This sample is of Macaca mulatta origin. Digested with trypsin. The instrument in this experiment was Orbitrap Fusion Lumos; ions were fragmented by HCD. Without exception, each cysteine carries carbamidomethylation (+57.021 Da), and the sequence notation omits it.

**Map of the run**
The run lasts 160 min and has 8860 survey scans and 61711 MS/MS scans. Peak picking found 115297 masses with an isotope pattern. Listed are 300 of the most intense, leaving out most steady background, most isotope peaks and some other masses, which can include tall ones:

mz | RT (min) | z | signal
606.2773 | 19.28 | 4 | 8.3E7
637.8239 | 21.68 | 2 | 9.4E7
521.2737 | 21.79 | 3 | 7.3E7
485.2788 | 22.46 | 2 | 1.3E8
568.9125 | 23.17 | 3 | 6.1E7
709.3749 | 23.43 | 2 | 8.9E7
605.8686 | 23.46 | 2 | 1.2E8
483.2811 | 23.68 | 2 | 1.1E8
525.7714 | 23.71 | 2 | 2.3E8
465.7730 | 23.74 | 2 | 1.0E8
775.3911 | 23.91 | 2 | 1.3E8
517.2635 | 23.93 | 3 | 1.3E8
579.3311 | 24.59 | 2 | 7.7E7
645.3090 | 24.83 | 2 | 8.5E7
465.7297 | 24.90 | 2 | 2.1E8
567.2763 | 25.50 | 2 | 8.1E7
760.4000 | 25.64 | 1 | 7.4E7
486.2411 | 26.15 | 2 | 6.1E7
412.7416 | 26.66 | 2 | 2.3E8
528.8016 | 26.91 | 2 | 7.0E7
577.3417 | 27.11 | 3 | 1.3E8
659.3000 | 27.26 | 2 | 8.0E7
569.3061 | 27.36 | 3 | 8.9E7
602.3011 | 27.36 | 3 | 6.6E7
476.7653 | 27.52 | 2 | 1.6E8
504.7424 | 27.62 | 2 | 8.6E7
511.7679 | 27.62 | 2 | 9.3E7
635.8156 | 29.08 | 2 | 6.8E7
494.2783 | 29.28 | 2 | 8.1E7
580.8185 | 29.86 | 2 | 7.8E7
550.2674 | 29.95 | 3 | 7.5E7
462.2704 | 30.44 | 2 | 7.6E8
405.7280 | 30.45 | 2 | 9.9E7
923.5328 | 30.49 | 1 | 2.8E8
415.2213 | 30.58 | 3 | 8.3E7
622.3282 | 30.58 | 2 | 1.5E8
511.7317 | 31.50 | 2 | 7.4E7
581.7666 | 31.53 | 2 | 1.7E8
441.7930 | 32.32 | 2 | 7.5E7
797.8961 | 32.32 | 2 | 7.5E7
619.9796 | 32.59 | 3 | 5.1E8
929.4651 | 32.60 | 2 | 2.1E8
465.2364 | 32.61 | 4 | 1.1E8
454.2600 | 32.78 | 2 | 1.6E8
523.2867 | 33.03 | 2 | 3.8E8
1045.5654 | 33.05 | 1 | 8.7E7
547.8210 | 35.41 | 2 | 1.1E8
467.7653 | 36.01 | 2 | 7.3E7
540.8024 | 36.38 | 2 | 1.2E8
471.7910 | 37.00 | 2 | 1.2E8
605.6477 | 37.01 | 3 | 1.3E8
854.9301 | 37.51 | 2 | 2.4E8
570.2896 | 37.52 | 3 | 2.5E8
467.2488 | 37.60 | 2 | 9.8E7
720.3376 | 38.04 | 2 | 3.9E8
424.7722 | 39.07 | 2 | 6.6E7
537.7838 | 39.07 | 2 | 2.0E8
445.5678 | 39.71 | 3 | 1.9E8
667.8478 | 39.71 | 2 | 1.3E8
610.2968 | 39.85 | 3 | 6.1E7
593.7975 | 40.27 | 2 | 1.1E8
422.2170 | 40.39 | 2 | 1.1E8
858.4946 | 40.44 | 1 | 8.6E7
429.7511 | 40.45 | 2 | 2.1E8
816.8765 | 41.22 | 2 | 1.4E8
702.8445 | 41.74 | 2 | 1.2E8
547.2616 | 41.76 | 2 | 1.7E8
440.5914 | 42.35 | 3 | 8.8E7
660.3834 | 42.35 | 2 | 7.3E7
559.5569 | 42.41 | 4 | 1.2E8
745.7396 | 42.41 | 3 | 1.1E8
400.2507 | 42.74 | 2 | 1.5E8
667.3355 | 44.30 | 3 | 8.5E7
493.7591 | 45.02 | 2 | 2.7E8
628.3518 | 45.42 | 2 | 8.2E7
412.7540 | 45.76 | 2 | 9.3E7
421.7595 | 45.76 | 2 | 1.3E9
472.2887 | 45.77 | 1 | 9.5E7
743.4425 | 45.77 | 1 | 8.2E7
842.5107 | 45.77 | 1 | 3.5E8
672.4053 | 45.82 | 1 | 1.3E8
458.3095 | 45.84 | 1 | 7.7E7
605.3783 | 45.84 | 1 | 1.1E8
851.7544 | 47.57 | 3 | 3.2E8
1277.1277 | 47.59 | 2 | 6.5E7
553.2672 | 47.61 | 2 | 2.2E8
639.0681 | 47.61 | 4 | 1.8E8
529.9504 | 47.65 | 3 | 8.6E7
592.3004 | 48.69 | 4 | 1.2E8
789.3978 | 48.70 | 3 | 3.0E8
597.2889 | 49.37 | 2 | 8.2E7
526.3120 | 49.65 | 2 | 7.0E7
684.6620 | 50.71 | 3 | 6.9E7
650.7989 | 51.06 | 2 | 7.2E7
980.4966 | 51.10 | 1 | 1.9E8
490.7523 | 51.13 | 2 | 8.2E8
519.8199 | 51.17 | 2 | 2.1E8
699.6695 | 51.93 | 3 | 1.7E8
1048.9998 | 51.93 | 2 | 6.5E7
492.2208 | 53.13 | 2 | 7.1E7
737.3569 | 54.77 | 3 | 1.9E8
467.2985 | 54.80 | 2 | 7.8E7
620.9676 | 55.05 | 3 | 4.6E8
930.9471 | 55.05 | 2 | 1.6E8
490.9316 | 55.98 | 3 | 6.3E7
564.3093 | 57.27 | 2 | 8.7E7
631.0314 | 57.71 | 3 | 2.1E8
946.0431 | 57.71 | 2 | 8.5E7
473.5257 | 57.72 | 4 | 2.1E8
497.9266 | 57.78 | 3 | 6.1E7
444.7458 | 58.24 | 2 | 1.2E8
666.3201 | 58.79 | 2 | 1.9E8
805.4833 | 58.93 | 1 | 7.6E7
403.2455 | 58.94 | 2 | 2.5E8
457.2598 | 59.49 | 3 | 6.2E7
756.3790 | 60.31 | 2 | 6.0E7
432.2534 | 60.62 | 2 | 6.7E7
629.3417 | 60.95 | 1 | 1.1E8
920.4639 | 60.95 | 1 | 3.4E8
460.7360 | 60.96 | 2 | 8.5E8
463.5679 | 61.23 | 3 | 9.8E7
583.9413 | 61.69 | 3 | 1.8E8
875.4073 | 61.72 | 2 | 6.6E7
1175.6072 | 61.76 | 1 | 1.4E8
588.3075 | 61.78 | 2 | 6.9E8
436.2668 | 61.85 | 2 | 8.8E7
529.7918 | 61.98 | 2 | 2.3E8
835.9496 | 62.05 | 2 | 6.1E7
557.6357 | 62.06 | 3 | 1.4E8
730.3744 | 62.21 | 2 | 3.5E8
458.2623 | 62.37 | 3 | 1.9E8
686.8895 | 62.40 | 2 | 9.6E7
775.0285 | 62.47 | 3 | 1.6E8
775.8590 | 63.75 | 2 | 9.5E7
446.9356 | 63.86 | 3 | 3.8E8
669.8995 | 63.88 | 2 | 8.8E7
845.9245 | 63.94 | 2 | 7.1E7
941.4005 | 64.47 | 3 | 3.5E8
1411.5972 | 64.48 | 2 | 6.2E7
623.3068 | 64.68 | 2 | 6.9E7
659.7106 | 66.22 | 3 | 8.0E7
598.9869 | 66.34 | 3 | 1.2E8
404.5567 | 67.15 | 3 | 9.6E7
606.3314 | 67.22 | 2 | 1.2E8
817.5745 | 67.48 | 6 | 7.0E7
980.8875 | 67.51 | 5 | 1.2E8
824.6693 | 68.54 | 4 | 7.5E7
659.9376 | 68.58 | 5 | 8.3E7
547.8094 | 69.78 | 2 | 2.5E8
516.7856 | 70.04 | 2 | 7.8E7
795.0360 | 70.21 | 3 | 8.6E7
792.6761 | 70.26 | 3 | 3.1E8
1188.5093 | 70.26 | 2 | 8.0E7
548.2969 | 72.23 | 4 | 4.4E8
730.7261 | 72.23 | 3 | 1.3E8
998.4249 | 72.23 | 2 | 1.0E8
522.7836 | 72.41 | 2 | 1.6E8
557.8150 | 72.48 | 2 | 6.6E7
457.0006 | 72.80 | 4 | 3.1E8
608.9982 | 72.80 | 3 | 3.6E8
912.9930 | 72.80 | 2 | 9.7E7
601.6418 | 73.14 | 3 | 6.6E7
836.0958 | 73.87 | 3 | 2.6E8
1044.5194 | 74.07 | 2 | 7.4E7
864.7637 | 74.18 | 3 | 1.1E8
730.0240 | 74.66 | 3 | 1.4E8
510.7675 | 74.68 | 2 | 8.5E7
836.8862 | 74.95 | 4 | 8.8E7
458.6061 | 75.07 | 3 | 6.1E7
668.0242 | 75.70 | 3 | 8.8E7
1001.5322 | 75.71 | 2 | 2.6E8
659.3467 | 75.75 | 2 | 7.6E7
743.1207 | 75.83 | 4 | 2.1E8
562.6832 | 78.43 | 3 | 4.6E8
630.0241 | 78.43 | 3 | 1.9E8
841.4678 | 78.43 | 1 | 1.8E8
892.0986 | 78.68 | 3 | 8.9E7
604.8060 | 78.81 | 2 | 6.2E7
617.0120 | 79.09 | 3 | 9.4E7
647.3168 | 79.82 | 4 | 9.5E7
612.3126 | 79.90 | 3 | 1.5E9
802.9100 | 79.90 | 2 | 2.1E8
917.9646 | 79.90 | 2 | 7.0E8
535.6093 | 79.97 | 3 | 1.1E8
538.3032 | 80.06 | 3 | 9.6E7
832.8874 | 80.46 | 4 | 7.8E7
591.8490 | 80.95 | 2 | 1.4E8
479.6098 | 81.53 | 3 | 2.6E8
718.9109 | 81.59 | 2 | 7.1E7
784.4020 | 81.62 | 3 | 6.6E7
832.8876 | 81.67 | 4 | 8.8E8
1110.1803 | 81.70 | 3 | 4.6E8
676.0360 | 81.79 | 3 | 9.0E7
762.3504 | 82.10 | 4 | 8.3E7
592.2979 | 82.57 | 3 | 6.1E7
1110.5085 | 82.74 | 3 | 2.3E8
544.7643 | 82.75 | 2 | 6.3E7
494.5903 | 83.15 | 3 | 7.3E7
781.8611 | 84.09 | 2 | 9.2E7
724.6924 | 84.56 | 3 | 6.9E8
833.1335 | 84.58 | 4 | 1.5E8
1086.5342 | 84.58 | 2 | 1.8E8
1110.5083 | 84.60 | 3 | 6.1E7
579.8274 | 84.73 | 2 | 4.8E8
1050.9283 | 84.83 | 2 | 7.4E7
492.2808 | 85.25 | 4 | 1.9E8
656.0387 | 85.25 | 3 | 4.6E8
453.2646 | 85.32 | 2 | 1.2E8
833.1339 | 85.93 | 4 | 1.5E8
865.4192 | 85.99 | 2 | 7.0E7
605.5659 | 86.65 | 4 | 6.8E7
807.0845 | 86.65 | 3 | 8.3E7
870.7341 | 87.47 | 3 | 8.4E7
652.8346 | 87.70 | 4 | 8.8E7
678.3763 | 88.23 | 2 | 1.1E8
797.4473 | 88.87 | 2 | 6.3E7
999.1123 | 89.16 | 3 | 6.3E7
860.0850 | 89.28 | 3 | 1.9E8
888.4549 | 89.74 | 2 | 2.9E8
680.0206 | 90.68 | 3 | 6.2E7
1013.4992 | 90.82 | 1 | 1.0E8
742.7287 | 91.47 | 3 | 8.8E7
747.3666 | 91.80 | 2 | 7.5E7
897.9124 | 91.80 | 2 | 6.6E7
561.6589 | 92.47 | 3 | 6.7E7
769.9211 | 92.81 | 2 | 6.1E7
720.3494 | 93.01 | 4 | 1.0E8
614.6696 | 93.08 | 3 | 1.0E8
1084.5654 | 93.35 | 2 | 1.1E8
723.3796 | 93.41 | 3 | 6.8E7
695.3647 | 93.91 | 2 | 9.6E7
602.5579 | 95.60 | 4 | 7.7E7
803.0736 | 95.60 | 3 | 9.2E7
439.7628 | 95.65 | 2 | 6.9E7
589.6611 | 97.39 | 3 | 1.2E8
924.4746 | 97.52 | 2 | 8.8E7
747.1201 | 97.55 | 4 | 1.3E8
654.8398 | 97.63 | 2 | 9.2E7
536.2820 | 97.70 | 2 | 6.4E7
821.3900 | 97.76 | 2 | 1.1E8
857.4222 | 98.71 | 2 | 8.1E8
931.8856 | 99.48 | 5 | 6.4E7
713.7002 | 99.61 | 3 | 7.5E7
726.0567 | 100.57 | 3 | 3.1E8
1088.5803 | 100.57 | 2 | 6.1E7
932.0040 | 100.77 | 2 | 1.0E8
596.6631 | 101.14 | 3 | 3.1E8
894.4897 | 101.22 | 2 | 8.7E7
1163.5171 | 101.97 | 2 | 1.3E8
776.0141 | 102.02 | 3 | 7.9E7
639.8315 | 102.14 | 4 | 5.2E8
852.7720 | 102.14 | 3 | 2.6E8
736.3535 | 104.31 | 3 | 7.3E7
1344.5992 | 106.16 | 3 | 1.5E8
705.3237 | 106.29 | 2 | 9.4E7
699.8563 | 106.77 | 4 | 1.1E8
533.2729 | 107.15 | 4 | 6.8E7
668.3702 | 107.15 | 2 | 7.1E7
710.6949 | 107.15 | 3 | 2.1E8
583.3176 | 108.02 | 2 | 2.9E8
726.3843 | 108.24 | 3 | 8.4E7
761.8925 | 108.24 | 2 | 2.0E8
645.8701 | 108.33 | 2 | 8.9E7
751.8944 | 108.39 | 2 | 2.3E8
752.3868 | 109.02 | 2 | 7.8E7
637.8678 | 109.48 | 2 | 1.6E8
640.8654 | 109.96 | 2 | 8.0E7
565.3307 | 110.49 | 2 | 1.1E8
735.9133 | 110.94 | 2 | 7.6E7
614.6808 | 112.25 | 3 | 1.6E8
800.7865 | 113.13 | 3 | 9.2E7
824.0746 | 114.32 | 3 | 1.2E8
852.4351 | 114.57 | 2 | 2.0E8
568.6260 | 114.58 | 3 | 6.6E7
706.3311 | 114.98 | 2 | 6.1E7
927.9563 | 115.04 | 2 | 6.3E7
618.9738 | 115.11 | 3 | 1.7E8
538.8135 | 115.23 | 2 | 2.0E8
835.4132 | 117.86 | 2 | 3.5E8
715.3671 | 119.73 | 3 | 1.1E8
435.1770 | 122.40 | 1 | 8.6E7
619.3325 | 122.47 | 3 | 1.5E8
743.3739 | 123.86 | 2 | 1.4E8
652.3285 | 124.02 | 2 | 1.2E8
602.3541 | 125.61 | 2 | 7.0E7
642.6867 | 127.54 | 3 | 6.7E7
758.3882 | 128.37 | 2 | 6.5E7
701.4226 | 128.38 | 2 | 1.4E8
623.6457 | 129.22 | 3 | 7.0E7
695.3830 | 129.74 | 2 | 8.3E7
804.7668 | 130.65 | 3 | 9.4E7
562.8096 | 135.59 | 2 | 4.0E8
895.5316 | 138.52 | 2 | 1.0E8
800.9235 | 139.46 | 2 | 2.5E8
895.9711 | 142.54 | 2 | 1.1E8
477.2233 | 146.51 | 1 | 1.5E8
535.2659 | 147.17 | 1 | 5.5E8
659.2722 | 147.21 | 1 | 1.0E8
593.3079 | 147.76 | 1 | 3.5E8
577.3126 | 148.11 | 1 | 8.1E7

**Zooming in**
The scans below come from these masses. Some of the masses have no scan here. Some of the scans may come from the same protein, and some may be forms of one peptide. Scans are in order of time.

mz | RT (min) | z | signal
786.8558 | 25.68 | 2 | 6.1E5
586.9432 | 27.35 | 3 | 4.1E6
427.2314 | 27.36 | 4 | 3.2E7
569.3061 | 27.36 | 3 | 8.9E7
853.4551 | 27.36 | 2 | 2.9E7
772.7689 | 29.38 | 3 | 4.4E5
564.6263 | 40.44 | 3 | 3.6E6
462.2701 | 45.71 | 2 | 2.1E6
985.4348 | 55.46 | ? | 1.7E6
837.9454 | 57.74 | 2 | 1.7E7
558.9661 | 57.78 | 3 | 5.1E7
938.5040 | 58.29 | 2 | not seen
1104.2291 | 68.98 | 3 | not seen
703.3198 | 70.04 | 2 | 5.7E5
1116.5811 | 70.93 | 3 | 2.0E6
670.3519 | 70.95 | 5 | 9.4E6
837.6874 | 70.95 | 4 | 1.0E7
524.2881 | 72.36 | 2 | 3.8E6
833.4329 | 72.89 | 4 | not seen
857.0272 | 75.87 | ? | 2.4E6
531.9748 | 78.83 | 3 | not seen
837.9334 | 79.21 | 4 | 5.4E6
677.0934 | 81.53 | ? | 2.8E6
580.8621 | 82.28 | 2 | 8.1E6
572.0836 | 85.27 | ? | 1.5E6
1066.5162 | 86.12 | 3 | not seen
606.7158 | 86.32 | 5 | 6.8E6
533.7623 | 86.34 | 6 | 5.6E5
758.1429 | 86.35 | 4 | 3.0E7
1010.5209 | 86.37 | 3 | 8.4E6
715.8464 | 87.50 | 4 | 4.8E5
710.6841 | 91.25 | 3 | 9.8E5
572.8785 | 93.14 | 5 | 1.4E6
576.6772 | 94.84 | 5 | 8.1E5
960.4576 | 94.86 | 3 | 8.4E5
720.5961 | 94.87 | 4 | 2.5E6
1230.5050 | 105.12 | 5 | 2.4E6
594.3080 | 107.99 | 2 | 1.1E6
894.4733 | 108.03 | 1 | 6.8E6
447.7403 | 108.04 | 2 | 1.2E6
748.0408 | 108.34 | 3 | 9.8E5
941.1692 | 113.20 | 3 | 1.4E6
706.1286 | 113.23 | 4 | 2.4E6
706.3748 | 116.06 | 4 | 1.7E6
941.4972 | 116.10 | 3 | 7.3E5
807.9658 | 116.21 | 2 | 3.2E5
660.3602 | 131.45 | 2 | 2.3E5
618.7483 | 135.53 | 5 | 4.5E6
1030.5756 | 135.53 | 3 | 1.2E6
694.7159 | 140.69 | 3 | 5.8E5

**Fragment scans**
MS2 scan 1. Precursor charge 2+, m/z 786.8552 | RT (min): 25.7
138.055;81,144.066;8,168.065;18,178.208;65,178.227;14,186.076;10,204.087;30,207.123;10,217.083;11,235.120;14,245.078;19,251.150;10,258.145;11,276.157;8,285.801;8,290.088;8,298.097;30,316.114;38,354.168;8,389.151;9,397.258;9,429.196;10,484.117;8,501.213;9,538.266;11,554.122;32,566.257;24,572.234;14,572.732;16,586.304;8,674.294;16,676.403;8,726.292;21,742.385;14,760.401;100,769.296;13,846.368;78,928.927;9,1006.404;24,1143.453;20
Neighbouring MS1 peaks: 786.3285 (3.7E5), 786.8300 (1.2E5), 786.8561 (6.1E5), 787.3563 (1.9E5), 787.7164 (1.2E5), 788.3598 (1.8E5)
Interpreted peaks: no ion series assigned
What it could be: no confident match

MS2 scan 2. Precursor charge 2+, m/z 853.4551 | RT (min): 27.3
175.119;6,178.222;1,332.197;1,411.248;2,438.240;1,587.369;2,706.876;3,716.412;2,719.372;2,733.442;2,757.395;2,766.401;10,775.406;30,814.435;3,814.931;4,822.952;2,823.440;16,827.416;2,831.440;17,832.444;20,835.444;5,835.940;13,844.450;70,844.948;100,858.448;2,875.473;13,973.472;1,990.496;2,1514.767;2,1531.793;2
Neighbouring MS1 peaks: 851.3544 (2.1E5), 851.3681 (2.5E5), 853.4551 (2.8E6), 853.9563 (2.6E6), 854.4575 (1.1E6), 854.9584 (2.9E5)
Interpreted peaks:
844.95: prec-17^2
844.45: prec-18^2
831.44: b7
875.47: y8
766.40: b14^2
175.12: y1
990.50: y9
1531.79: b14
716.41: b6
858.45: y8-17
587.37: b5
411.25: y3
757.40: b14-18^2
1514.77: b14-17
973.47: y9-17
438.24: y8^2
332.20: b3
What it could be:
1. FALVREDGGGHRVHR [probable]
From: Alpha-1-B glycoprotein (A1BG, F7FJQ0)

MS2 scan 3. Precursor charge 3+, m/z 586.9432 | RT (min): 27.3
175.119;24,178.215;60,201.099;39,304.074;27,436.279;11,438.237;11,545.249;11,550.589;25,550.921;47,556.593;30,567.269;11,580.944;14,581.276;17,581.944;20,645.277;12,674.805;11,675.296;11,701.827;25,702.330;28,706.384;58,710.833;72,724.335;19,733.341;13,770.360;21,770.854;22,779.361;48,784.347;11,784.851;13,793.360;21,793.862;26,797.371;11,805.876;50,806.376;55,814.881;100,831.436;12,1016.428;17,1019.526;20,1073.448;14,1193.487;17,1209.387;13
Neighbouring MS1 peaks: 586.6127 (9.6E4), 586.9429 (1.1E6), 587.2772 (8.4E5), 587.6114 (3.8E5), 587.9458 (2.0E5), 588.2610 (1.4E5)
Interpreted peaks:
806.38: y14^2
201.10: b2-18
175.12: y1
770.85: y13^2
724.34: b13^2
581.28: prec-17^3
580.94: prec-18^3
784.85: b14-17^2+i
784.35: b14-17^2
797.37: y14-18^2
438.24: y8^2
What it could be:
1. FALVREDGGGHRVHR with an iron(III) ion in place of three protons (+52.911 Da) (unlocalised) [uncertain]
From: Alpha-1-B glycoprotein (A1BG, F7FJQ0), if the peptide is right

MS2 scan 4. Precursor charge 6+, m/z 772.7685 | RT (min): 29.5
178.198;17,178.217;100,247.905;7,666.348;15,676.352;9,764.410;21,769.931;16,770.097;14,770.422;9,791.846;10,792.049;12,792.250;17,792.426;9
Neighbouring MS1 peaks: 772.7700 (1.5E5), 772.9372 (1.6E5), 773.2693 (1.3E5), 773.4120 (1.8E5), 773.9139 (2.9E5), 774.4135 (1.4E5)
Interpreted peaks: no ion series assigned
What it could be: no reliable match

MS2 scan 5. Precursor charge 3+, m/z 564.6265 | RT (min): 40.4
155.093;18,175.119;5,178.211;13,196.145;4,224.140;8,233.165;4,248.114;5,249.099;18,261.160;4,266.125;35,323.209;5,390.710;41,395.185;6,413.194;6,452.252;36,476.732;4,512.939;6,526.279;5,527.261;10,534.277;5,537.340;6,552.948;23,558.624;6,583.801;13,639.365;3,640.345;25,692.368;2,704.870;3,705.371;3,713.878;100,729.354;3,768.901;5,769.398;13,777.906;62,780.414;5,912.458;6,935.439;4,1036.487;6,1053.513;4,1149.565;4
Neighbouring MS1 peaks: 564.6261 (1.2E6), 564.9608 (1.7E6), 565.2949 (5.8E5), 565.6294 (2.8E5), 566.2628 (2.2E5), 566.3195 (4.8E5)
Interpreted peaks:
713.88: y12^2
777.91: y13^2
390.71: y6^2
266.13: b2
640.35: y11^2
249.10: b2-17
769.40: y13-17^2
583.80: y10^2
527.26: y9^2
1036.49: y9-17
558.62: prec-18^3
912.46: b8
413.19: b3
395.19: b3-18
526.28: b4
175.12: y1
248.11: b2-18
780.41: y6
768.90: y13-18^2
534.28: y4-17
1053.51: y9
233.17: internal FL-28
935.44: y8-17
261.16: internal FL
476.73: y8^2
1149.57: y10-17
639.37: b5
705.37: y12-17^2
704.87: y12-18^2
What it could be:
1. HQFLLTGDTQGRYR [secure]
From: Alpha-1-B glycoprotein (A1BG, F7FJQ0)

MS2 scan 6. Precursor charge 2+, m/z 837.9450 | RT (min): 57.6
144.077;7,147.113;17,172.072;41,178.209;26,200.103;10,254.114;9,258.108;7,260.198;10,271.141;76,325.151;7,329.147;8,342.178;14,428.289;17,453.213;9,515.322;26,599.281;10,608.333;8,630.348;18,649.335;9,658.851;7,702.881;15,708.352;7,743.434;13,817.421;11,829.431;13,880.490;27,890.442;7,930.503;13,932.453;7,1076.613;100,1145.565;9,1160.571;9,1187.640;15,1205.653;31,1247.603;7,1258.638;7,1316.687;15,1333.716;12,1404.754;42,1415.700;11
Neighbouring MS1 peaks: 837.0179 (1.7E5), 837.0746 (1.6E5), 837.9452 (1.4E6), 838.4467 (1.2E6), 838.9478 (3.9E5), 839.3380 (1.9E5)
Interpreted peaks:
1076.61: y10
271.14: b3
1404.75: y13
172.07: b2
1205.65: y11
880.49: y8
515.32: y5
630.35: y6
147.11: y1
428.29: y4
1187.64: y11-18
702.88: y13^2
1316.69: y12-17
342.18: b4
829.43: prec-17^2
743.43: y7
1333.72: y12
1415.70: b14
260.20: y2
599.28: b6
200.10: internal AQ
1160.57: b11
649.34: internal PVHLDS
254.11: b3-17
453.21: b5-17
329.15: internal AQE
658.85: y12-17^2
932.45: b9
325.15: b4-17
708.35: b14^2
1247.60: b12
258.11: internal QE
144.08: a2
What it could be:
1. NGVAQEPVHLDSPAIK [secure]
From: Alpha-1-B glycoprotein (A1BG, F7FJQ0)

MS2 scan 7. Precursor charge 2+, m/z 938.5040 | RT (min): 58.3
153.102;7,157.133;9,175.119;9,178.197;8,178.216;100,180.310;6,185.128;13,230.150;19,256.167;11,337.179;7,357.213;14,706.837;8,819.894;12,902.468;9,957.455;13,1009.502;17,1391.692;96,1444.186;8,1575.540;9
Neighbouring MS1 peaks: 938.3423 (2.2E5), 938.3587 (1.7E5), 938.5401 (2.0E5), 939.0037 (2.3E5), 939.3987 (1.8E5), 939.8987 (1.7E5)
Interpreted peaks:
1391.69: y15
230.15: internal TK
1009.50: y11
357.21: b4
185.13: b2
256.17: b3
157.13: a2
175.12: y1
What it could be:
1. ALATKPGLDTYSLGGGGAAR [probable]
From: Alpha-N-acetylglucosaminidase (NAGLU, A0A5F8AMJ9)

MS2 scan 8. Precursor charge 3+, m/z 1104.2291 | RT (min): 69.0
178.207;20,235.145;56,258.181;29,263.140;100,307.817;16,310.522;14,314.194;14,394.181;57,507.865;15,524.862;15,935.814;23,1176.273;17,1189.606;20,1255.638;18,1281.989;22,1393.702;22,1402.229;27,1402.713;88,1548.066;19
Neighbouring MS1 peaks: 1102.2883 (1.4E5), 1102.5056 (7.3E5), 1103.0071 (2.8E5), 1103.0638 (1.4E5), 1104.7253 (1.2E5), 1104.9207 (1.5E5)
Interpreted peaks: no ion series assigned
What it could be: no peptide assigned

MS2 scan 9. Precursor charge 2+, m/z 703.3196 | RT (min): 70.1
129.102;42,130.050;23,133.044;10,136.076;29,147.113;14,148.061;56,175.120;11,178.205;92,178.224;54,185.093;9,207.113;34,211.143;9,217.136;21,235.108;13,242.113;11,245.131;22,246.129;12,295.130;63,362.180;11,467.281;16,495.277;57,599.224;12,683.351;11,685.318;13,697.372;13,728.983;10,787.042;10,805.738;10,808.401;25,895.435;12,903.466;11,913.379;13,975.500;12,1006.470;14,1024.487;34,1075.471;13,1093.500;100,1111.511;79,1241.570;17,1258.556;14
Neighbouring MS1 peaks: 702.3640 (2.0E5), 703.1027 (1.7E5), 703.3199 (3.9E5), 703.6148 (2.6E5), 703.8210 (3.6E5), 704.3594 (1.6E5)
Interpreted peaks:
1093.50: b10-18
1111.51: b10
295.13: y2
495.28: b4
148.06: y1
207.11: internal SF-28
1024.49: b9
808.40: b7
130.05: y1-18
245.13: b2
217.14: a2
467.28: a4
1006.47: b9-18
235.11: internal SF
895.44: b8
What it could be:
1. MLIHPTDSESFE [secure]
From: Angiopoietin-related protein 3 (ANGPTL3, A0A5F8ASA0)

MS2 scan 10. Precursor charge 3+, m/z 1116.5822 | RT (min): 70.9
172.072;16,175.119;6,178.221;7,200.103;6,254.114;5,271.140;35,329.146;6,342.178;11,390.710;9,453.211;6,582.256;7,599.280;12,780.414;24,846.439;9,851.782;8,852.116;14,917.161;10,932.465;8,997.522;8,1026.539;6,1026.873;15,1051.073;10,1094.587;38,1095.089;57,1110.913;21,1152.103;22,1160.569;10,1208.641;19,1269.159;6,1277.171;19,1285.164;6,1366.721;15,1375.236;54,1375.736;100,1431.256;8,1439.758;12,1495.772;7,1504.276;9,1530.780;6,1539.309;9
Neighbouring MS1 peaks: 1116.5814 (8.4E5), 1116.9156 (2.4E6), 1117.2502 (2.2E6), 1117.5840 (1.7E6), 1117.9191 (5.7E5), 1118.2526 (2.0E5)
Compared with scan 5, this peptide measures about 1655.87 Da heavier. Recurring here: that scan's y1, y6 and y6^2.
Interpreted peaks:
1375.74: y24^2+i
1095.09: y19^2+i
1375.24: y24^2
1094.59: y19^2
271.14: b3
780.41: y6
1152.10: y20^2
1110.91: prec-17^3
1277.17: y22^2
1208.64: y21^2
172.07: b2
1366.72: y24-17^2
1026.87: y27^3+i
599.28: b6
1439.76: y25^2
342.18: b4
1160.57: b11
1051.07: y18^2
846.44: y14^2
1539.31: y27^2
390.71: y6^2
932.47: b9
1431.26: y25-17^2
582.26: b6-17
329.15: internal AQE
453.21: b5-17
200.10: internal AQ
1026.54: y27^3
175.12: y1
1530.78: y27-17^2
254.11: b3-17
What it could be:
1. NGVAQEPVHLDSPAIKHQFLLTGDTQGRYR [probable]
From: Alpha-1-B glycoprotein (A1BG, F7FJQ0)

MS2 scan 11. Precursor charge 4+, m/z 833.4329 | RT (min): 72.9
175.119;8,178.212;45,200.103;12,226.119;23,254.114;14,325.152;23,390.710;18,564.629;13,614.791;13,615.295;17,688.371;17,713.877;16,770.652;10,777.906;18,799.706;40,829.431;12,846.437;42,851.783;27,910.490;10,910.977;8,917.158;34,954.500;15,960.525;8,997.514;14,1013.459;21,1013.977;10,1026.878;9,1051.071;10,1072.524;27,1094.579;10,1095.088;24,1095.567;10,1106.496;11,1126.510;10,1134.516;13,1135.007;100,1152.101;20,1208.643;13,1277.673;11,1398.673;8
Compared with scan 10, this peptide measures about 17.02 Da lighter. Shared peaks include that scan's y1, y6^2, y14^2, y18^2, y19^2, y20^2 and y21^2. Moved by the same mass: that scan's b3 to 254.11, b4 to 325.15.
Interpreted peaks:
846.44: y14^2
917.16: y24^3
851.78: y22^3
1095.09: y19^2+i
226.12: a3
325.15: b4
1152.10: y20^2
777.91: y13^2
390.71: y6^2
713.88: y12^2
254.11: b3
1208.64: y21^2
564.63: y14^3
200.10: internal AQ
1051.07: y18^2
1126.51: b11-17
910.49: y15^2
1094.58: y19^2
1398.67: b14
175.12: y1
What it could be:
1. N[-17.0265]GVAQEPVHLDSPAIKHQFLLTGDTQGRYR [favoured]
From: Alpha-1-B glycoprotein (A1BG, F7FJQ0), if the peptide is right

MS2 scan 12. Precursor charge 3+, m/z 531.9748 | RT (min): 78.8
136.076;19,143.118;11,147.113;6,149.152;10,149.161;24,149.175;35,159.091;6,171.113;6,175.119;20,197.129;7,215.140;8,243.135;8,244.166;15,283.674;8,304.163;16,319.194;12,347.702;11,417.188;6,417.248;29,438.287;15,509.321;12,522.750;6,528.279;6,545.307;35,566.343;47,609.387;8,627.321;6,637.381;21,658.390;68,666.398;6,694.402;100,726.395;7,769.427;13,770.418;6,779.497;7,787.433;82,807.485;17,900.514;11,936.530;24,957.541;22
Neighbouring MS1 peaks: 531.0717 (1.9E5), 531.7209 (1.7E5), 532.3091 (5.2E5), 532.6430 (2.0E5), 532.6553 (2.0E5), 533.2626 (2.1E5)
Interpreted peaks:
694.40: b8
787.43: y6
658.39: y5
566.34: b6
545.31: y4
417.25: y3
936.53: b10
957.54: y8
637.38: b7
175.12: y1
807.49: b9
304.16: y2
438.29: b4
769.43: y6-18
319.19: b7^2
509.32: b5
900.51: y7
347.70: b8^2
143.12: internal GL-28
215.14: internal LE-28
283.67: b6^2
243.14: internal LE
609.39: a7
779.50: a9
171.11: internal GL
528.28: y4-17
What it could be:
1. RAPLAGAGLELQLER [secure]
From: Protein HEG homolog 1 (HEG1, F6RHB7)

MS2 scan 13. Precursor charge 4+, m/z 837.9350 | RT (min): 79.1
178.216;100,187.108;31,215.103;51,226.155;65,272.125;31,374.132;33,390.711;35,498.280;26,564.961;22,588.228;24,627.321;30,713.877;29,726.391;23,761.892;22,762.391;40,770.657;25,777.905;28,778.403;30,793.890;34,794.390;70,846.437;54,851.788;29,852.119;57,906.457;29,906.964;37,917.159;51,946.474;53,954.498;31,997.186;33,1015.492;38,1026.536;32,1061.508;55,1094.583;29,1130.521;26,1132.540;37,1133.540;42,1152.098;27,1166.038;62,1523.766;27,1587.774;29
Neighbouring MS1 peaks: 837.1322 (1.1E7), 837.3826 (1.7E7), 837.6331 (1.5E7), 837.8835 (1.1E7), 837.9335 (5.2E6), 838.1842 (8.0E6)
Compared with scan 10, this peptide measures about 0.99 Da heavier. Shared peaks include scan 10's y6^2, y14^2, y19^2, y20^2 and y27^3. Shifted by that mass: that scan's b3 to 272.13.
Interpreted peaks:
852.12: y22^3+i
846.44: y14^2
917.16: y24^3
390.71: y6^2
1026.54: y27^3
272.13: b3
778.40: y13^2+i
1094.58: y19^2
713.88: y12^2
851.79: y22^3
777.91: y13^2
1152.10: y20^2
What it could be:
1. N[+0.9840]GVAQEPVHLDSPAIKHQFLLTGDTQGRYR [favoured]
From: Alpha-1-B glycoprotein (A1BG, F7FJQ0), if the peptide is right

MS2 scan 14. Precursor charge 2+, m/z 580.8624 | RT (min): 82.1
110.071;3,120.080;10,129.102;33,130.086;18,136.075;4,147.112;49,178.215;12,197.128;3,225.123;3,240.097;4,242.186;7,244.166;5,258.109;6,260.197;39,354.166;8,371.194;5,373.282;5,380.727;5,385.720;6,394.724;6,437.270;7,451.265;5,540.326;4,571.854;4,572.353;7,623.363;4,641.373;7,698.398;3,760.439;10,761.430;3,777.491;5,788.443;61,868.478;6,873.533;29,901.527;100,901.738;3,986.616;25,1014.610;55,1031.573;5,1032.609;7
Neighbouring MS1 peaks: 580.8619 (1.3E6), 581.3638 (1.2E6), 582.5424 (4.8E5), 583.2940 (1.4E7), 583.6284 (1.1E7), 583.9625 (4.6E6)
Interpreted peaks:
901.53: b9
788.44: b8
1014.61: b10
147.11: y1
260.20: y2
129.10: y1-18
873.53: a9
986.62: a10
130.09: y1-17
120.08: Imm-F
641.37: b7
242.19: y2-18
572.35: prec-17^2
385.72: b8-18^2
394.72: b8^2
451.27: b9^2
373.28: y3
777.49: y7
571.85: prec-18^2
540.33: b6
623.36: b7-18
What it could be:
1. GGLRGVTFLLK [secure]
From: Alpha-1-B glycoprotein (A1BG, F7FJQ0)

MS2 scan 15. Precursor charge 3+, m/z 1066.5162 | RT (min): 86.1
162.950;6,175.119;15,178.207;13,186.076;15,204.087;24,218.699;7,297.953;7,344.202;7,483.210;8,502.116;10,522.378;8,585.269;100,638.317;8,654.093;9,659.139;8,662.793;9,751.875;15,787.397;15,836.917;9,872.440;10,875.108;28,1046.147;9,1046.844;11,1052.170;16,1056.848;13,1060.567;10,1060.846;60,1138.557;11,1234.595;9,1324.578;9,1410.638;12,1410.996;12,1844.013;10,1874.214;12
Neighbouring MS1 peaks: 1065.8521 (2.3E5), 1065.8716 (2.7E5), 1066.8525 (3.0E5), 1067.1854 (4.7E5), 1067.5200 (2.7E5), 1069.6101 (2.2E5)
Interpreted peaks:
585.27: y9^2
1060.85: prec-17^3
787.40: b14^2
751.88: b13^2
175.12: y1
1138.56: b10
872.44: b16^2
836.92: b15^2
638.32: b11^2
What it could be:
1. SSTSPDRIFFHLNAVALGDGGHYTCRYR [probable]
From: Alpha-1-B glycoprotein (A1BG, F7FJQ0)

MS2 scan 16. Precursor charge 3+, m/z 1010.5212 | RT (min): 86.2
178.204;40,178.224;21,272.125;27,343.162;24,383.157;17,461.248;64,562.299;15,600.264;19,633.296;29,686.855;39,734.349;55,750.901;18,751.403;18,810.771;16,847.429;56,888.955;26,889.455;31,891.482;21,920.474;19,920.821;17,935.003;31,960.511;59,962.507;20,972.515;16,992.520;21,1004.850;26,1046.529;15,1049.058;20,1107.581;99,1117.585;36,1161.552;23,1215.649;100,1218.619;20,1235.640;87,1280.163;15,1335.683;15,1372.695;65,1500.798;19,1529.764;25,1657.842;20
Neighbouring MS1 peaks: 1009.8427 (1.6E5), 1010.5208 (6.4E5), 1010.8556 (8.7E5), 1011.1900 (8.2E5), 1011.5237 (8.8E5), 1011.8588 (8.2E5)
Interpreted peaks:
1215.65: y22^2
1107.58: y10
1235.64: y11
1372.70: y12
461.25: y4
960.51: y9
847.43: y8
734.35: y7
686.86: y12^2
1117.59: y20^2
889.46: b17-17^2
935.00: y17^2
633.30: y6
272.13: b3
888.96: b17-18^2
1004.85: prec-17^3
1529.76: b15
343.16: b4
1161.55: b11
891.48: y16^2
992.52: y18^2
1049.06: y19^2
1218.62: y11-17
1657.84: b16
1500.80: y13
600.26: b6
751.40: y13^2+i
750.90: y13^2
562.30: internal PVHLD
1046.53: b10
1280.16: y23^2
1335.68: b25^2
What it could be:
1. N[+0.9840]GVAQEPVHLDSPAIKHQFLLTGDTQGR [secure]
From: Alpha-1-B glycoprotein (A1BG, F7FJQ0)

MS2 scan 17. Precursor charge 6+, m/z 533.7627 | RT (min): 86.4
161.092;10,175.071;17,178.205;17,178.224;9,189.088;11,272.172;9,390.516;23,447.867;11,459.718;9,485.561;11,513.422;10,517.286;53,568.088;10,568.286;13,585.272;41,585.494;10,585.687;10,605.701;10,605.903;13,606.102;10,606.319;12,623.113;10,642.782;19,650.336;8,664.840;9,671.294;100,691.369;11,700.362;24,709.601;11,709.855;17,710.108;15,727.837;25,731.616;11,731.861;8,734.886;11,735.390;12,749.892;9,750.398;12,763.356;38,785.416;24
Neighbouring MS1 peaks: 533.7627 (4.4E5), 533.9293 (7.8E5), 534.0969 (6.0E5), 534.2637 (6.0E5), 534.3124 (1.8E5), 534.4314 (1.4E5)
Interpreted peaks:
671.29: y11^2
585.27: y9^2
763.36: y13^2
727.84: y12^2
390.52: y9^3
642.78: y10^2
175.07: b2
447.87: y11^3
485.56: y12^3
189.09: internal ST
161.09: internal ST-28
459.72: y6^2
What it could be:
1. SSTSPDRIFFHLNAVALGDGGHYTCRYR [probable]
From: Alpha-1-B glycoprotein (A1BG, F7FJQ0)

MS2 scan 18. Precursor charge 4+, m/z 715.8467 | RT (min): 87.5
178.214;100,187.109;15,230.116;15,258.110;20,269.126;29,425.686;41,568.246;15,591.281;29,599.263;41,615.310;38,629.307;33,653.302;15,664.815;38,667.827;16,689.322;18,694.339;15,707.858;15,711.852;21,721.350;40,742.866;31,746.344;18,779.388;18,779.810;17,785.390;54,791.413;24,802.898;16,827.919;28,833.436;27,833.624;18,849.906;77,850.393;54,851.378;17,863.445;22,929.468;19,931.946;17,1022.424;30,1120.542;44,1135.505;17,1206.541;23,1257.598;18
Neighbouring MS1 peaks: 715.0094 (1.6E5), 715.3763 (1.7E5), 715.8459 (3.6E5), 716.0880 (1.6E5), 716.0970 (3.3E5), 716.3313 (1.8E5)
Interpreted peaks:
1120.54: b10
425.69: y7^2
599.26: y4
629.31: b11^2
742.87: b13^2
1022.42: y9
827.92: b15^2
1206.54: y11
863.45: b16^2
258.11: b3-18
1257.60: b11
1135.51: y10
568.25: y10^2
653.30: y12^2
What it could be:
1. SSTSPD[-18.0106]RIFFHLNAVALGDGGHYTCR [outside chance]
2. SSTS[-18.0106]PDRIFFHLNAVALGDGGHYTCR [outside chance]
3. S[-18.0106]STSPDRIFFHLNAVALGDGGHYTCR [outside chance]
4. SS[-18.0106]TSPDRIFFHLNAVALGDGGHYTCR [outside chance]
The peaks do not settle the modification site.
From: Alpha-1-B glycoprotein (A1BG, F7FJQ0), if the peptide is right

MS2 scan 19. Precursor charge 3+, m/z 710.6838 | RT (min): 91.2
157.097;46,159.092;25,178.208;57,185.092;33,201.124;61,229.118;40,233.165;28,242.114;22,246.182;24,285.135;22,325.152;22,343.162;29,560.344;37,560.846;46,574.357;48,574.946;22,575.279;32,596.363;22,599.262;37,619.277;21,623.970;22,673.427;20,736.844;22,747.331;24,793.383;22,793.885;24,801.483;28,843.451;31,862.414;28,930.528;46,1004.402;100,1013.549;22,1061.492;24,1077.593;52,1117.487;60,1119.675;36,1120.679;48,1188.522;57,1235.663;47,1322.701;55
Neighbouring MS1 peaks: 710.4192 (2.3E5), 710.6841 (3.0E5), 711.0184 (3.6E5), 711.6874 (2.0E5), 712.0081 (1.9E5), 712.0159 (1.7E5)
Interpreted peaks:
1004.40: y9
1117.49: y10
1188.52: y11
599.26: y4
575.28: y16^3+i
843.45: b7
233.17: a2
793.89: y15^2+i
736.84: y14^2
574.95: y16^3
325.15: internal LGD[-18.0106]G
793.38: y15^2
1013.55: b9
623.97: y17^3
What it could be:
1. IFFHLNAVALGD[-18.0106]GGHYTCR [outside chance]
From: Alpha-1-B glycoprotein (A1BG, F7FJQ0), if the peptide is right

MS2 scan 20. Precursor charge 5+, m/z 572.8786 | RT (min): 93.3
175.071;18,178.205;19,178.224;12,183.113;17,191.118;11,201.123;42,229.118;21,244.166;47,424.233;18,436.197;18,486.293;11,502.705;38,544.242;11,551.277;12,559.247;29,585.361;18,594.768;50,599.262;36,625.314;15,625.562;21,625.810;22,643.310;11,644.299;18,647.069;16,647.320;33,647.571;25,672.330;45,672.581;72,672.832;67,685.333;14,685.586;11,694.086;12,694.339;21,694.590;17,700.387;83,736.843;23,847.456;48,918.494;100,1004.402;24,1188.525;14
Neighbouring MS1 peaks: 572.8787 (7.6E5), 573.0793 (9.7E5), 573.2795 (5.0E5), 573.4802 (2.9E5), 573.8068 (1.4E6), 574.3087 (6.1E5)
Interpreted peaks:
594.77: y11^2
502.71: y9^2
599.26: y4
559.25: y10^2
1004.40: y9
736.84: y14^2
644.30: y12^2
436.20: y3
175.07: b2
1188.53: y11
What it could be:
1. SSTSPDRIFFHLNAVALGD[-18.0106]GGHYTCR [outside chance]
From: Alpha-1-B glycoprotein (A1BG, F7FJQ0), if the peptide is right

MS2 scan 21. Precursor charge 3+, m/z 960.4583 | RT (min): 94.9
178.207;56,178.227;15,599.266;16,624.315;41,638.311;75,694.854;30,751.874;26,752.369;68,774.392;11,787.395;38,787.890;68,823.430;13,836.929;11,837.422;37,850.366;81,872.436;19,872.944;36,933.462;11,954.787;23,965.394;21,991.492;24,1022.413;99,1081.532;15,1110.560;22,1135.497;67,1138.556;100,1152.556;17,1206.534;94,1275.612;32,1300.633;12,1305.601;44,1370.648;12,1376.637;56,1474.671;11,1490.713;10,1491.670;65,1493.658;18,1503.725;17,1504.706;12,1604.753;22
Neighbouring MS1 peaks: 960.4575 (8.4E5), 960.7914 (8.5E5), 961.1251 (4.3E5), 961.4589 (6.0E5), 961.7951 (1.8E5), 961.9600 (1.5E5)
Interpreted peaks:
1138.56: b10
1022.41: y9
1206.53: y11
850.37: y7
638.31: b11^2
787.89: b14^2
752.37: b13^2
1135.50: y10
1491.67: y14
1376.64: y13
1305.60: y12
837.42: b15^2
872.94: b16^2
1275.61: b11
694.85: b12^2
991.49: b9
954.79: prec-17^3
1110.56: a10
1604.75: y15
965.39: y8
1503.73: b13
599.27: y4
What it could be:
1. SSTSPDRIFFHLN[+0.9840]AVALGDGGHYTCR [probable]
From: Alpha-1-B glycoprotein (A1BG, F7FJQ0)

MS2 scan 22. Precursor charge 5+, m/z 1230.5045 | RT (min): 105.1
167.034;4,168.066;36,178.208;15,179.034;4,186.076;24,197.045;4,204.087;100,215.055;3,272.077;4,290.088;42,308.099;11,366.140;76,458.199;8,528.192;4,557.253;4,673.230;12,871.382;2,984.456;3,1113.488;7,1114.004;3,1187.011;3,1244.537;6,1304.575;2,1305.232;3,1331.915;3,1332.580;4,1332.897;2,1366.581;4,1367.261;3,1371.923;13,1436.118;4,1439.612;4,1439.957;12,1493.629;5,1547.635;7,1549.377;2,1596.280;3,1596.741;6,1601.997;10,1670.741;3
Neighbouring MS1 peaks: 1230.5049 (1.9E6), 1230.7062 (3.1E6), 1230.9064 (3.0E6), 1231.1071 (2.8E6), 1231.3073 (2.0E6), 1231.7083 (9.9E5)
Interpreted peaks: no ion series assigned
What it could be: unknown

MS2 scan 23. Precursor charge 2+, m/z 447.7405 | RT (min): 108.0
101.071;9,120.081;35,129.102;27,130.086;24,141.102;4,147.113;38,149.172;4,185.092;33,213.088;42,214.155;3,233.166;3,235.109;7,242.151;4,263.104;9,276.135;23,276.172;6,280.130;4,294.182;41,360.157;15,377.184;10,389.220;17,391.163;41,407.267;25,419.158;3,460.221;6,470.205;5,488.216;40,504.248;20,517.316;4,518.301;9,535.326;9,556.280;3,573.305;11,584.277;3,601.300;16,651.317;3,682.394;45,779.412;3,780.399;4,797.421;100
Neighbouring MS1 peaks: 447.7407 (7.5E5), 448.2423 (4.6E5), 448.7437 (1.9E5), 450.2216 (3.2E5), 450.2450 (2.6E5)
Interpreted peaks:
797.42: y6
682.39: y5
213.09: b2
294.18: y2
391.16: internal DFQ
488.22: b4
147.11: y1
120.08: Imm-F
185.09: a2
129.10: y1-18
407.27: y3
130.09: y1-17
276.14: internal FQ
504.25: internal DFQL
389.22: internal FQL
601.30: b5
360.16: b3
573.31: a5
535.33: y4
101.07: Imm-Q
263.10: internal DF
518.30: y4-17
235.11: internal DF-28
460.22: a4
276.17: y2-18
470.21: b4-18
242.15: internal QL
517.32: y4-18
780.40: y6-17
584.28: b5-17
779.41: y6-18
214.16: internal QL-28
What it could be:
1. PDFQLFK [secure]
From: Alpha-1-B glycoprotein (A1BG, F7FJQ0)

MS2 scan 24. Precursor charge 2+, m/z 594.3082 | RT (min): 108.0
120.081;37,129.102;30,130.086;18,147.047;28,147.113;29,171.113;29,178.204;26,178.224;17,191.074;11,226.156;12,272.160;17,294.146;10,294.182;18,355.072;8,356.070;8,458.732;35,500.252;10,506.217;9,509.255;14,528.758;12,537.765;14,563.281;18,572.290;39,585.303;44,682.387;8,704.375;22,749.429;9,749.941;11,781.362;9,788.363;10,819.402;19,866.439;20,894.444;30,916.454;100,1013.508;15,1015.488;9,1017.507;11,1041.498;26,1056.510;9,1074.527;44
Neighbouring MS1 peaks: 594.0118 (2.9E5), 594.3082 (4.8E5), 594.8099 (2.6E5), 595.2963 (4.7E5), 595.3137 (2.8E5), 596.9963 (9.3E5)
Compared with scan 23, the neutral mass is about 293.14 Da heavier. Shared peaks include scan 23's y1, y2 and y5. Shifted by that mass: that scan's b2 to 506.22 (b5 here), b4 to 781.36 (b7 here), b5 to 894.44 (b8 here).
Interpreted peaks:
916.45: y7
585.30: prec-18^2
1074.53: y9
120.08: Imm-F
458.73: y7^2
894.44: b8
129.10: y1-18
147.11: y1
171.11: b2
1041.50: b9
866.44: a8
819.40: y6
130.09: y1-17
294.18: y2
272.16: b3
1013.51: a9
509.26: y8^2
537.77: y9^2
528.76: y9-18^2
1017.51: y8
500.25: y8-18^2
506.22: b5
781.36: b7
1056.51: y9-18
682.39: y5
What it could be:
1. LGTPDFQLFK and a sodium ion in place of a proton (+21.982 Da), position not fixed by the fragments [probable]
From: Alpha-1-B glycoprotein (A1BG, F7FJQ0)

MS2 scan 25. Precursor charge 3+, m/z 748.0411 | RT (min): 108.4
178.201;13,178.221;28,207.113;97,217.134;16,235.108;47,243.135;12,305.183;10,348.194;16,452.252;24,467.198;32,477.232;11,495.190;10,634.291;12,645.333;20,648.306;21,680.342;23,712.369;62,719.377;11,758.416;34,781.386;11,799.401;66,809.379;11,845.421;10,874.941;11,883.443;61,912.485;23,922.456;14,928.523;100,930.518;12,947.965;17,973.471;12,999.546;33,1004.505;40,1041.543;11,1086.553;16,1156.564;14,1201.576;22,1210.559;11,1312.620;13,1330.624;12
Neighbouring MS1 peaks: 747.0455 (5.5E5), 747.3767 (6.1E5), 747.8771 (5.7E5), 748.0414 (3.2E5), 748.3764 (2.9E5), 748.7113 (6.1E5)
Interpreted peaks:
207.11: a2
799.40: y7
712.37: y6
883.44: y16^2
235.11: b2
1004.51: y18^2
452.25: y4
912.49: y8
680.34: internal PRDPVD
1201.58: y11
947.97: y17^2
1086.55: y10
348.19: b3
1156.56: b10
1312.62: b12-18
1330.62: b12
243.14: internal LE
781.39: y7-18
1041.54: b9
477.23: b4
845.42: b7
305.18: y3
What it could be:
1. SFLEPRDPVDSSLSPYFGTK [secure]
From: Multiple inositol polyphosphate phosphatase 1 (PAPSS2, F6SM78)

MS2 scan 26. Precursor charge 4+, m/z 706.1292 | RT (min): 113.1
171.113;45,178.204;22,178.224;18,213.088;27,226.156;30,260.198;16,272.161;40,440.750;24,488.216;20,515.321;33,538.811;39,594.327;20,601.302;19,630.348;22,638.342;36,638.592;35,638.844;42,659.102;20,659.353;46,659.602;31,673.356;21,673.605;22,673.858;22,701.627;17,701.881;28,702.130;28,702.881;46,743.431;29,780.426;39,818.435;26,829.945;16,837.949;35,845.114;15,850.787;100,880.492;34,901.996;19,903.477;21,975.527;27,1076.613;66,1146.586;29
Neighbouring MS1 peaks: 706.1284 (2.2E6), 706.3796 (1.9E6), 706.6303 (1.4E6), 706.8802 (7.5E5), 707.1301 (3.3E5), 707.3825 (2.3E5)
Compared with scan 6, the neutral mass is about 1146.61 Da heavier. The peaks in common include scan 6's y2, y5, y6, y7, y8, y10 and y13^2.
Interpreted peaks:
850.79: y23^3
1076.61: y10
702.88: y13^2
171.11: b2
638.84: y23^4+2i
272.16: b3
538.81: y10^2
638.34: y23^4
638.59: y23^4+i
837.95: y16^2
880.49: y8
515.32: y5
743.43: y7
701.88: prec-18^4+i
702.13: prec-18^4+2i
213.09: internal PD
975.53: y18^2
818.44: y22^3
440.75: y8^2
630.35: y6
903.48: y25^3
594.33: y11-18^2
488.22: internal PDFQ
902.00: y17^2
601.30: internal PDFQL
701.63: prec-18^4
260.20: y2
What it could be:
1. LGTPDFQLFKNGVAQEPVHLDSPAIK [secure]
From: Alpha-1-B glycoprotein (A1BG, F7FJQ0)

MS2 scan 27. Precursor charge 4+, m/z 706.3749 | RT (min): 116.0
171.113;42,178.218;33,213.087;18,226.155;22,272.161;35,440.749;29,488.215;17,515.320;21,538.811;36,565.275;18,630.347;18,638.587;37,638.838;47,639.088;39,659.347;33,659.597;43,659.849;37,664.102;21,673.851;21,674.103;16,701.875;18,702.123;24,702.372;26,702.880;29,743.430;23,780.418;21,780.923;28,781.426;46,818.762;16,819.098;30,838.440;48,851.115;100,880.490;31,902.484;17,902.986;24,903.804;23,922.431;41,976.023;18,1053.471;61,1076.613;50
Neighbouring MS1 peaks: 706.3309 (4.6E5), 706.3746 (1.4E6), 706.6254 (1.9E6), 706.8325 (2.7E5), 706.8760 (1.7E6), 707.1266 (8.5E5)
Compared with scan 26, the neutral mass is about 0.98 Da heavier. Recurring here: that scan's y5, y6, y7, y8, y8^2, y10, y10^2 and y13^2. Moved by the same mass, divided by the ion's charge: that scan's y16^2 to 838.44, y17^2 to 902.48, y18^2 to 976.02, y22^3 to 818.76, y23^3 to 851.12.
Interpreted peaks:
851.12: y23^3
1076.61: y10
838.44: y16^2
638.84: y23^4+i
781.43: y15^2+i
171.11: b2
639.09: y23^4+2i
638.59: y23^4
538.81: y10^2
272.16: b3
880.49: y8
819.10: y22^3+i
702.88: y13^2
440.75: y8^2
780.92: y15^2
702.37: prec-17^4+i
702.12: prec-17^4
902.99: y17^2+i
903.80: y25^3
743.43: y7
780.42: y21^3
515.32: y5
701.88: prec-18^4
976.02: y18^2
213.09: internal PD
630.35: y6
488.22: internal PDFQ
902.48: y17^2
818.76: y22^3
What it could be:
1. LGTPDFQLFKN[+0.9840]GVAQEPVHLDSPAIK [secure]
From: Alpha-1-B glycoprotein (A1BG, F7FJQ0)

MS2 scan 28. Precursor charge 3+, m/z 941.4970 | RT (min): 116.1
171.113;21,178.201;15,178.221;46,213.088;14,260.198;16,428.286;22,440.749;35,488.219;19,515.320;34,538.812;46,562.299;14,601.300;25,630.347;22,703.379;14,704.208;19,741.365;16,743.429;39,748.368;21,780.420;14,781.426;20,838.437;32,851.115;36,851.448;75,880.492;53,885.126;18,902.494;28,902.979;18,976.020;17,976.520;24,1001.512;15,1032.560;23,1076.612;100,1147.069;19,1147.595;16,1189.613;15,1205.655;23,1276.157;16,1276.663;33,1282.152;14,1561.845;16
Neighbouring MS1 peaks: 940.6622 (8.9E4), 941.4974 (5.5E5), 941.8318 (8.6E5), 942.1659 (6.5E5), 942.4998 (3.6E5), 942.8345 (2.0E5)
Same neutral mass as scan 27, at another charge and at about the same time. Recurring here: that scan's y7, y8, y8^2, y10, y10^2, y16^2, y18^2 and y23^3.
Interpreted peaks:
1076.61: y10
851.45: y23^3+i
880.49: y8
538.81: y10^2
743.43: y7
851.12: y23^3
440.75: y8^2
515.32: y5
1276.66: y23^2+i
838.44: y16^2
601.30: internal PDFQL
976.52: y18^2+i
1032.56: y19^2
1205.66: y11
630.35: y6
428.29: y4
171.11: b2
748.37: internal PDFQLF
488.22: internal PDFQ
976.02: y18^2
741.37: b7-18
260.20: y2
1276.16: y23^2
1001.51: b9-18
213.09: internal PD
1282.15: b24^2
562.30: internal PVHLD
What it could be:
1. LGTPDFQLFKN[+0.9840]GVAQEPVHLDSPAIK [favoured]
2. LGTPDFQLFKNGVAQ[+0.9840]EPVHLDSPAIK [outside chance]
The peaks do not settle the modification site.
From: Alpha-1-B glycoprotein (A1BG, F7FJQ0)

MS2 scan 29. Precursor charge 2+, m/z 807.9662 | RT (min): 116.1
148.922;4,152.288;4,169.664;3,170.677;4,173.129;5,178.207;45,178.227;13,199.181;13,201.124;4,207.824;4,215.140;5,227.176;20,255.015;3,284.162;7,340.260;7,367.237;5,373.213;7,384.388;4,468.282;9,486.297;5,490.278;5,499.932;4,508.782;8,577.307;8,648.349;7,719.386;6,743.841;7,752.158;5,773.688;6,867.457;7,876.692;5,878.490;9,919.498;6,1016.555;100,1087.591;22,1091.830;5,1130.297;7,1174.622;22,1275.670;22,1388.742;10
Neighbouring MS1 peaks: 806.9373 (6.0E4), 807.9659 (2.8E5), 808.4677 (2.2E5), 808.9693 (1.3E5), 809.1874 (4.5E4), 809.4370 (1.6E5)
Interpreted peaks:
1016.56: y10
1275.67: y13
1087.59: y11
1174.62: y12
227.18: b2
199.18: a2
1388.74: y14
508.78: y10^2
577.31: y5
340.26: b3
648.35: y6
719.39: y7
919.50: y9
215.14: internal LT
490.28: y4
173.13: internal SL-28
201.12: internal SL
What it could be:
1. LLLTSAPSLAASPAFR [secure]
From: Alpha-N-acetylglucosaminidase (NAGLU, A0A5F8AMJ9)

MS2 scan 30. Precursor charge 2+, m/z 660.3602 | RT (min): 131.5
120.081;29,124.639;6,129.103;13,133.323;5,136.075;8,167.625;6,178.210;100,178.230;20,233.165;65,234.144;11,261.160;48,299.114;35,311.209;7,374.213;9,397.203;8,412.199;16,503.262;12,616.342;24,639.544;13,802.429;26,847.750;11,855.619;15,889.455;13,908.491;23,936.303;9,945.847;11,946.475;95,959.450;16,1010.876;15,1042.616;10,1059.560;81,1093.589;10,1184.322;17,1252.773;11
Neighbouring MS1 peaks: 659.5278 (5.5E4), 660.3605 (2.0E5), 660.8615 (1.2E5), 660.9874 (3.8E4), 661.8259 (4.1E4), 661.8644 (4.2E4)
Interpreted peaks:
946.48: y8
1059.56: y9
233.17: a2
261.16: b2
120.08: Imm-F
802.43: y6
616.34: y5
889.46: y7
503.26: y4
374.21: y3
What it could be:
1. FLLGSWLEQAR [secure]
From: Alpha-N-acetylglucosaminidase (NAGLU, A0A5F8AMJ9)

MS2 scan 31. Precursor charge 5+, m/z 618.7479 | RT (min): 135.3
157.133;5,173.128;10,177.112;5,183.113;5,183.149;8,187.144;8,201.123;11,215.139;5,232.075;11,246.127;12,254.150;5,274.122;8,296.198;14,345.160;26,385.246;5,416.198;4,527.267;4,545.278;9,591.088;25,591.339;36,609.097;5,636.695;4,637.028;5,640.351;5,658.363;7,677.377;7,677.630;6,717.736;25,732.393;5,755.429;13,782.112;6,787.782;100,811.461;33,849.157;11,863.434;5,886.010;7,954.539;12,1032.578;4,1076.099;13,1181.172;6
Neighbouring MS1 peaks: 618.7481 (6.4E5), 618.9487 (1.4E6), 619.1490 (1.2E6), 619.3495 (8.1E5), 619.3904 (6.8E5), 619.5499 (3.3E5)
Interpreted peaks:
787.78: y20^3
811.46: y21^3
345.16: internal LAC
717.74: y18^3
296.20: b3-18
755.43: y19^3
1076.10: y18^2
246.13: internal CL-28
954.54: y15^2
232.08: internal AC
849.16: y22^3
201.12: b2
173.13: a2
545.28: b5
274.12: internal CL
187.14: internal TL-28
658.36: b6
886.01: y14^2
1181.17: y20^2
637.03: y15^3+i
183.11: b2-18
385.25: b4
215.14: internal TL
640.35: b6-18
416.20: internal ACLA
527.27: b5-18
1032.58: y17^2
636.70: y15^3
What it could be:
1. VTLACLAPLSGVHFQLWRGEKELLVPR [probable]
From: Alpha-1-B glycoprotein (A1BG, F7FJQ0)

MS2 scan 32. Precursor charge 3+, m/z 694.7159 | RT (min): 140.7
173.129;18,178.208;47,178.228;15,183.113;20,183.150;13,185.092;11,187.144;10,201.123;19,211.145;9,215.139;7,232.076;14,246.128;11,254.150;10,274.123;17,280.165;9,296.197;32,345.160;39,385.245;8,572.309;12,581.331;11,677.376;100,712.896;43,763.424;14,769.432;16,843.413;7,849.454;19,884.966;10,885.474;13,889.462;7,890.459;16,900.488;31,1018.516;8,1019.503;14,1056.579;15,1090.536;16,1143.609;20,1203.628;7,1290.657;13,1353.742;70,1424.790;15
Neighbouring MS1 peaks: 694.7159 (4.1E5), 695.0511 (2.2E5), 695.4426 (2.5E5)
Relative to scan 31, this peptide measures about 1007.58 Da lighter. Recurring here: that scan's b2 and b4. Shifted by that mass, divided by the ion's charge: scan 31's y18^2 to 572.31 (y9^2 here), y20^2 to 677.38 (y11^2 here).
Interpreted peaks:
677.38: y11^2
1353.74: y11
712.90: y12^2
345.16: internal LAC
296.20: b3-18
900.49: y6
183.11: b2-18
1143.61: y9
849.45: y14^2
201.12: b2
173.13: a2
274.12: internal CL
769.43: y13^2
1056.58: y8
1424.79: y12
763.42: y5
232.08: internal AC
885.47: y15^2+i
183.15: internal PL-28
572.31: y9^2
246.13: internal CL-28
884.97: y15^2
187.14: internal TL-28
211.15: internal PL
385.25: b4
215.14: internal TL
What it could be:
1. VTLACLAPLSGVHFQLWR[+14.0157] [probable]
From: Alpha-1-B glycoprotein (A1BG, F7FJQ0)

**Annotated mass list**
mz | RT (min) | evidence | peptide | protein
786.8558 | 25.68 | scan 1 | no label | -
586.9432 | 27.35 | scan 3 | FALVREDGGGHRVHR and an iron(III) ion in place of three protons (+52.911 Da), position not fixed by the fragments (only a guess) | A1BG, if the peptide is right
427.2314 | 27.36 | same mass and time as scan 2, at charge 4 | FALVREDGGGHRVHR | A1BG
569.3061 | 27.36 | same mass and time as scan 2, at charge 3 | FALVREDGGGHRVHR | A1BG
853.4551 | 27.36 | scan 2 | FALVREDGGGHRVHR | A1BG
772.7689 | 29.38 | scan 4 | no label | -
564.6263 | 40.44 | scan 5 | HQFLLTGDTQGRYR | A1BG
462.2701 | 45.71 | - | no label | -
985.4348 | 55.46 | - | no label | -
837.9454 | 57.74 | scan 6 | NGVAQEPVHLDSPAIK | A1BG
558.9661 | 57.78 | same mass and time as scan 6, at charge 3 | NGVAQEPVHLDSPAIK | A1BG
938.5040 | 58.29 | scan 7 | ALATKPGLDTYSLGGGGAAR | NAGLU
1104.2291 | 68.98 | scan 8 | no label | -
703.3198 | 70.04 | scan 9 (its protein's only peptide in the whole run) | MLIHPTDSESFE | ANGPTL3 (rests on one peptide)
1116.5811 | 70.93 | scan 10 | NGVAQEPVHLDSPAIKHQFLLTGDTQGRYR | A1BG
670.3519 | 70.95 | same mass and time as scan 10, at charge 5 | NGVAQEPVHLDSPAIKHQFLLTGDTQGRYR | A1BG
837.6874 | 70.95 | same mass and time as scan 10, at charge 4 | NGVAQEPVHLDSPAIKHQFLLTGDTQGRYR | A1BG
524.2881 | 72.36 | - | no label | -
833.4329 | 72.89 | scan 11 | N[-17.0265]GVAQEPVHLDSPAIKHQFLLTGDTQGRYR (uncertain) | A1BG, if the peptide is right
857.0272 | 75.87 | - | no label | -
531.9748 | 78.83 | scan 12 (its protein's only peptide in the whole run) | RAPLAGAGLELQLER | HEG1 (rests on one peptide)
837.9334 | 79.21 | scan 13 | N[+0.9840]GVAQEPVHLDSPAIKHQFLLTGDTQGRYR (uncertain) | A1BG, if the peptide is right
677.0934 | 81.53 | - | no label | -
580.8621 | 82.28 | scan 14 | GGLRGVTFLLK | A1BG
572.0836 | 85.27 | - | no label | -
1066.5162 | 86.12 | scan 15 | SSTSPDRIFFHLNAVALGDGGHYTCRYR | A1BG
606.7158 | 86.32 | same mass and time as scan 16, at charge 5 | N[+0.9840]GVAQEPVHLDSPAIKHQFLLTGDTQGR | A1BG
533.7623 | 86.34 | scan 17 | SSTSPDRIFFHLNAVALGDGGHYTCRYR | A1BG
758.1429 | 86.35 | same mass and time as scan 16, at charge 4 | N[+0.9840]GVAQEPVHLDSPAIKHQFLLTGDTQGR | A1BG
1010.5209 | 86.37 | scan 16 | N[+0.9840]GVAQEPVHLDSPAIKHQFLLTGDTQGR | A1BG
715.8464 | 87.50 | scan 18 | SSTSPD[-18.0106]RIFFHLNAVALGDGGHYTCR (only a guess) | A1BG, if the peptide is right
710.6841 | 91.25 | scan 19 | IFFHLNAVALGD[-18.0106]GGHYTCR (only a guess) | A1BG, if the peptide is right
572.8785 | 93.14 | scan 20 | SSTSPDRIFFHLNAVALGD[-18.0106]GGHYTCR (only a guess) | A1BG, if the peptide is right
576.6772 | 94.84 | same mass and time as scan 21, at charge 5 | SSTSPDRIFFHLN[+0.9840]AVALGDGGHYTCR | A1BG
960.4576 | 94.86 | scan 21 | SSTSPDRIFFHLN[+0.9840]AVALGDGGHYTCR | A1BG
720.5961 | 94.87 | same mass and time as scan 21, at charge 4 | SSTSPDRIFFHLN[+0.9840]AVALGDGGHYTCR | A1BG
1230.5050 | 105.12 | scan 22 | no label | -
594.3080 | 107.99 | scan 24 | LGTPDFQLFK + a sodium ion in place of a proton (+21.982 Da) (site open) | A1BG
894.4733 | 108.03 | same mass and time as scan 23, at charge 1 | PDFQLFK | A1BG
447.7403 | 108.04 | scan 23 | PDFQLFK | A1BG
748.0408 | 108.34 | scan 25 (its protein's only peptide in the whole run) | SFLEPRDPVDSSLSPYFGTK | PAPSS2 (rests on one peptide)
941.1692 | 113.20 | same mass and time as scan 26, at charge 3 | LGTPDFQLFKNGVAQEPVHLDSPAIK | A1BG
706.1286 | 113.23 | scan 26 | LGTPDFQLFKNGVAQEPVHLDSPAIK | A1BG
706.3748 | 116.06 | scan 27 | LGTPDFQLFKN[+0.9840]GVAQEPVHLDSPAIK | A1BG
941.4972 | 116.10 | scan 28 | LGTPDFQLFKN[+0.9840]GVAQEPVHLDSPAIK (site uncertain) | A1BG
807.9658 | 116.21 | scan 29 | LLLTSAPSLAASPAFR | NAGLU
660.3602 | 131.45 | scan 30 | FLLGSWLEQAR | NAGLU
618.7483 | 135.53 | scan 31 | VTLACLAPLSGVHFQLWRGEKELLVPR | A1BG
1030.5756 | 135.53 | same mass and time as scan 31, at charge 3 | VTLACLAPLSGVHFQLWRGEKELLVPR | A1BG
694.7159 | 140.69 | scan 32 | VTLACLAPLSGVHFQLWR[+14.0157] | A1BG

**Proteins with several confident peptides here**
- Scans 2, 5, 6, 10, 14, 15, 16, 17, 21, 23, 24, 26, 27, 28, 31 and 32: 13 peptides of Alpha-1-B glycoprotein (A1BG, F7FJQ0). These scans cover residues 101-140, 189-199, 276-330 and 387-401 of its 549 residues. Scans 3, 11, 13, 18, 19 and 20 may belong here too.
- Scans 7, 29 and 30: 3 peptides of Alpha-N-acetylglucosaminidase (NAGLU, A0A5F8AMJ9). These scans cover residues 55-74, 542-557 and 616-626 of its 743 residues.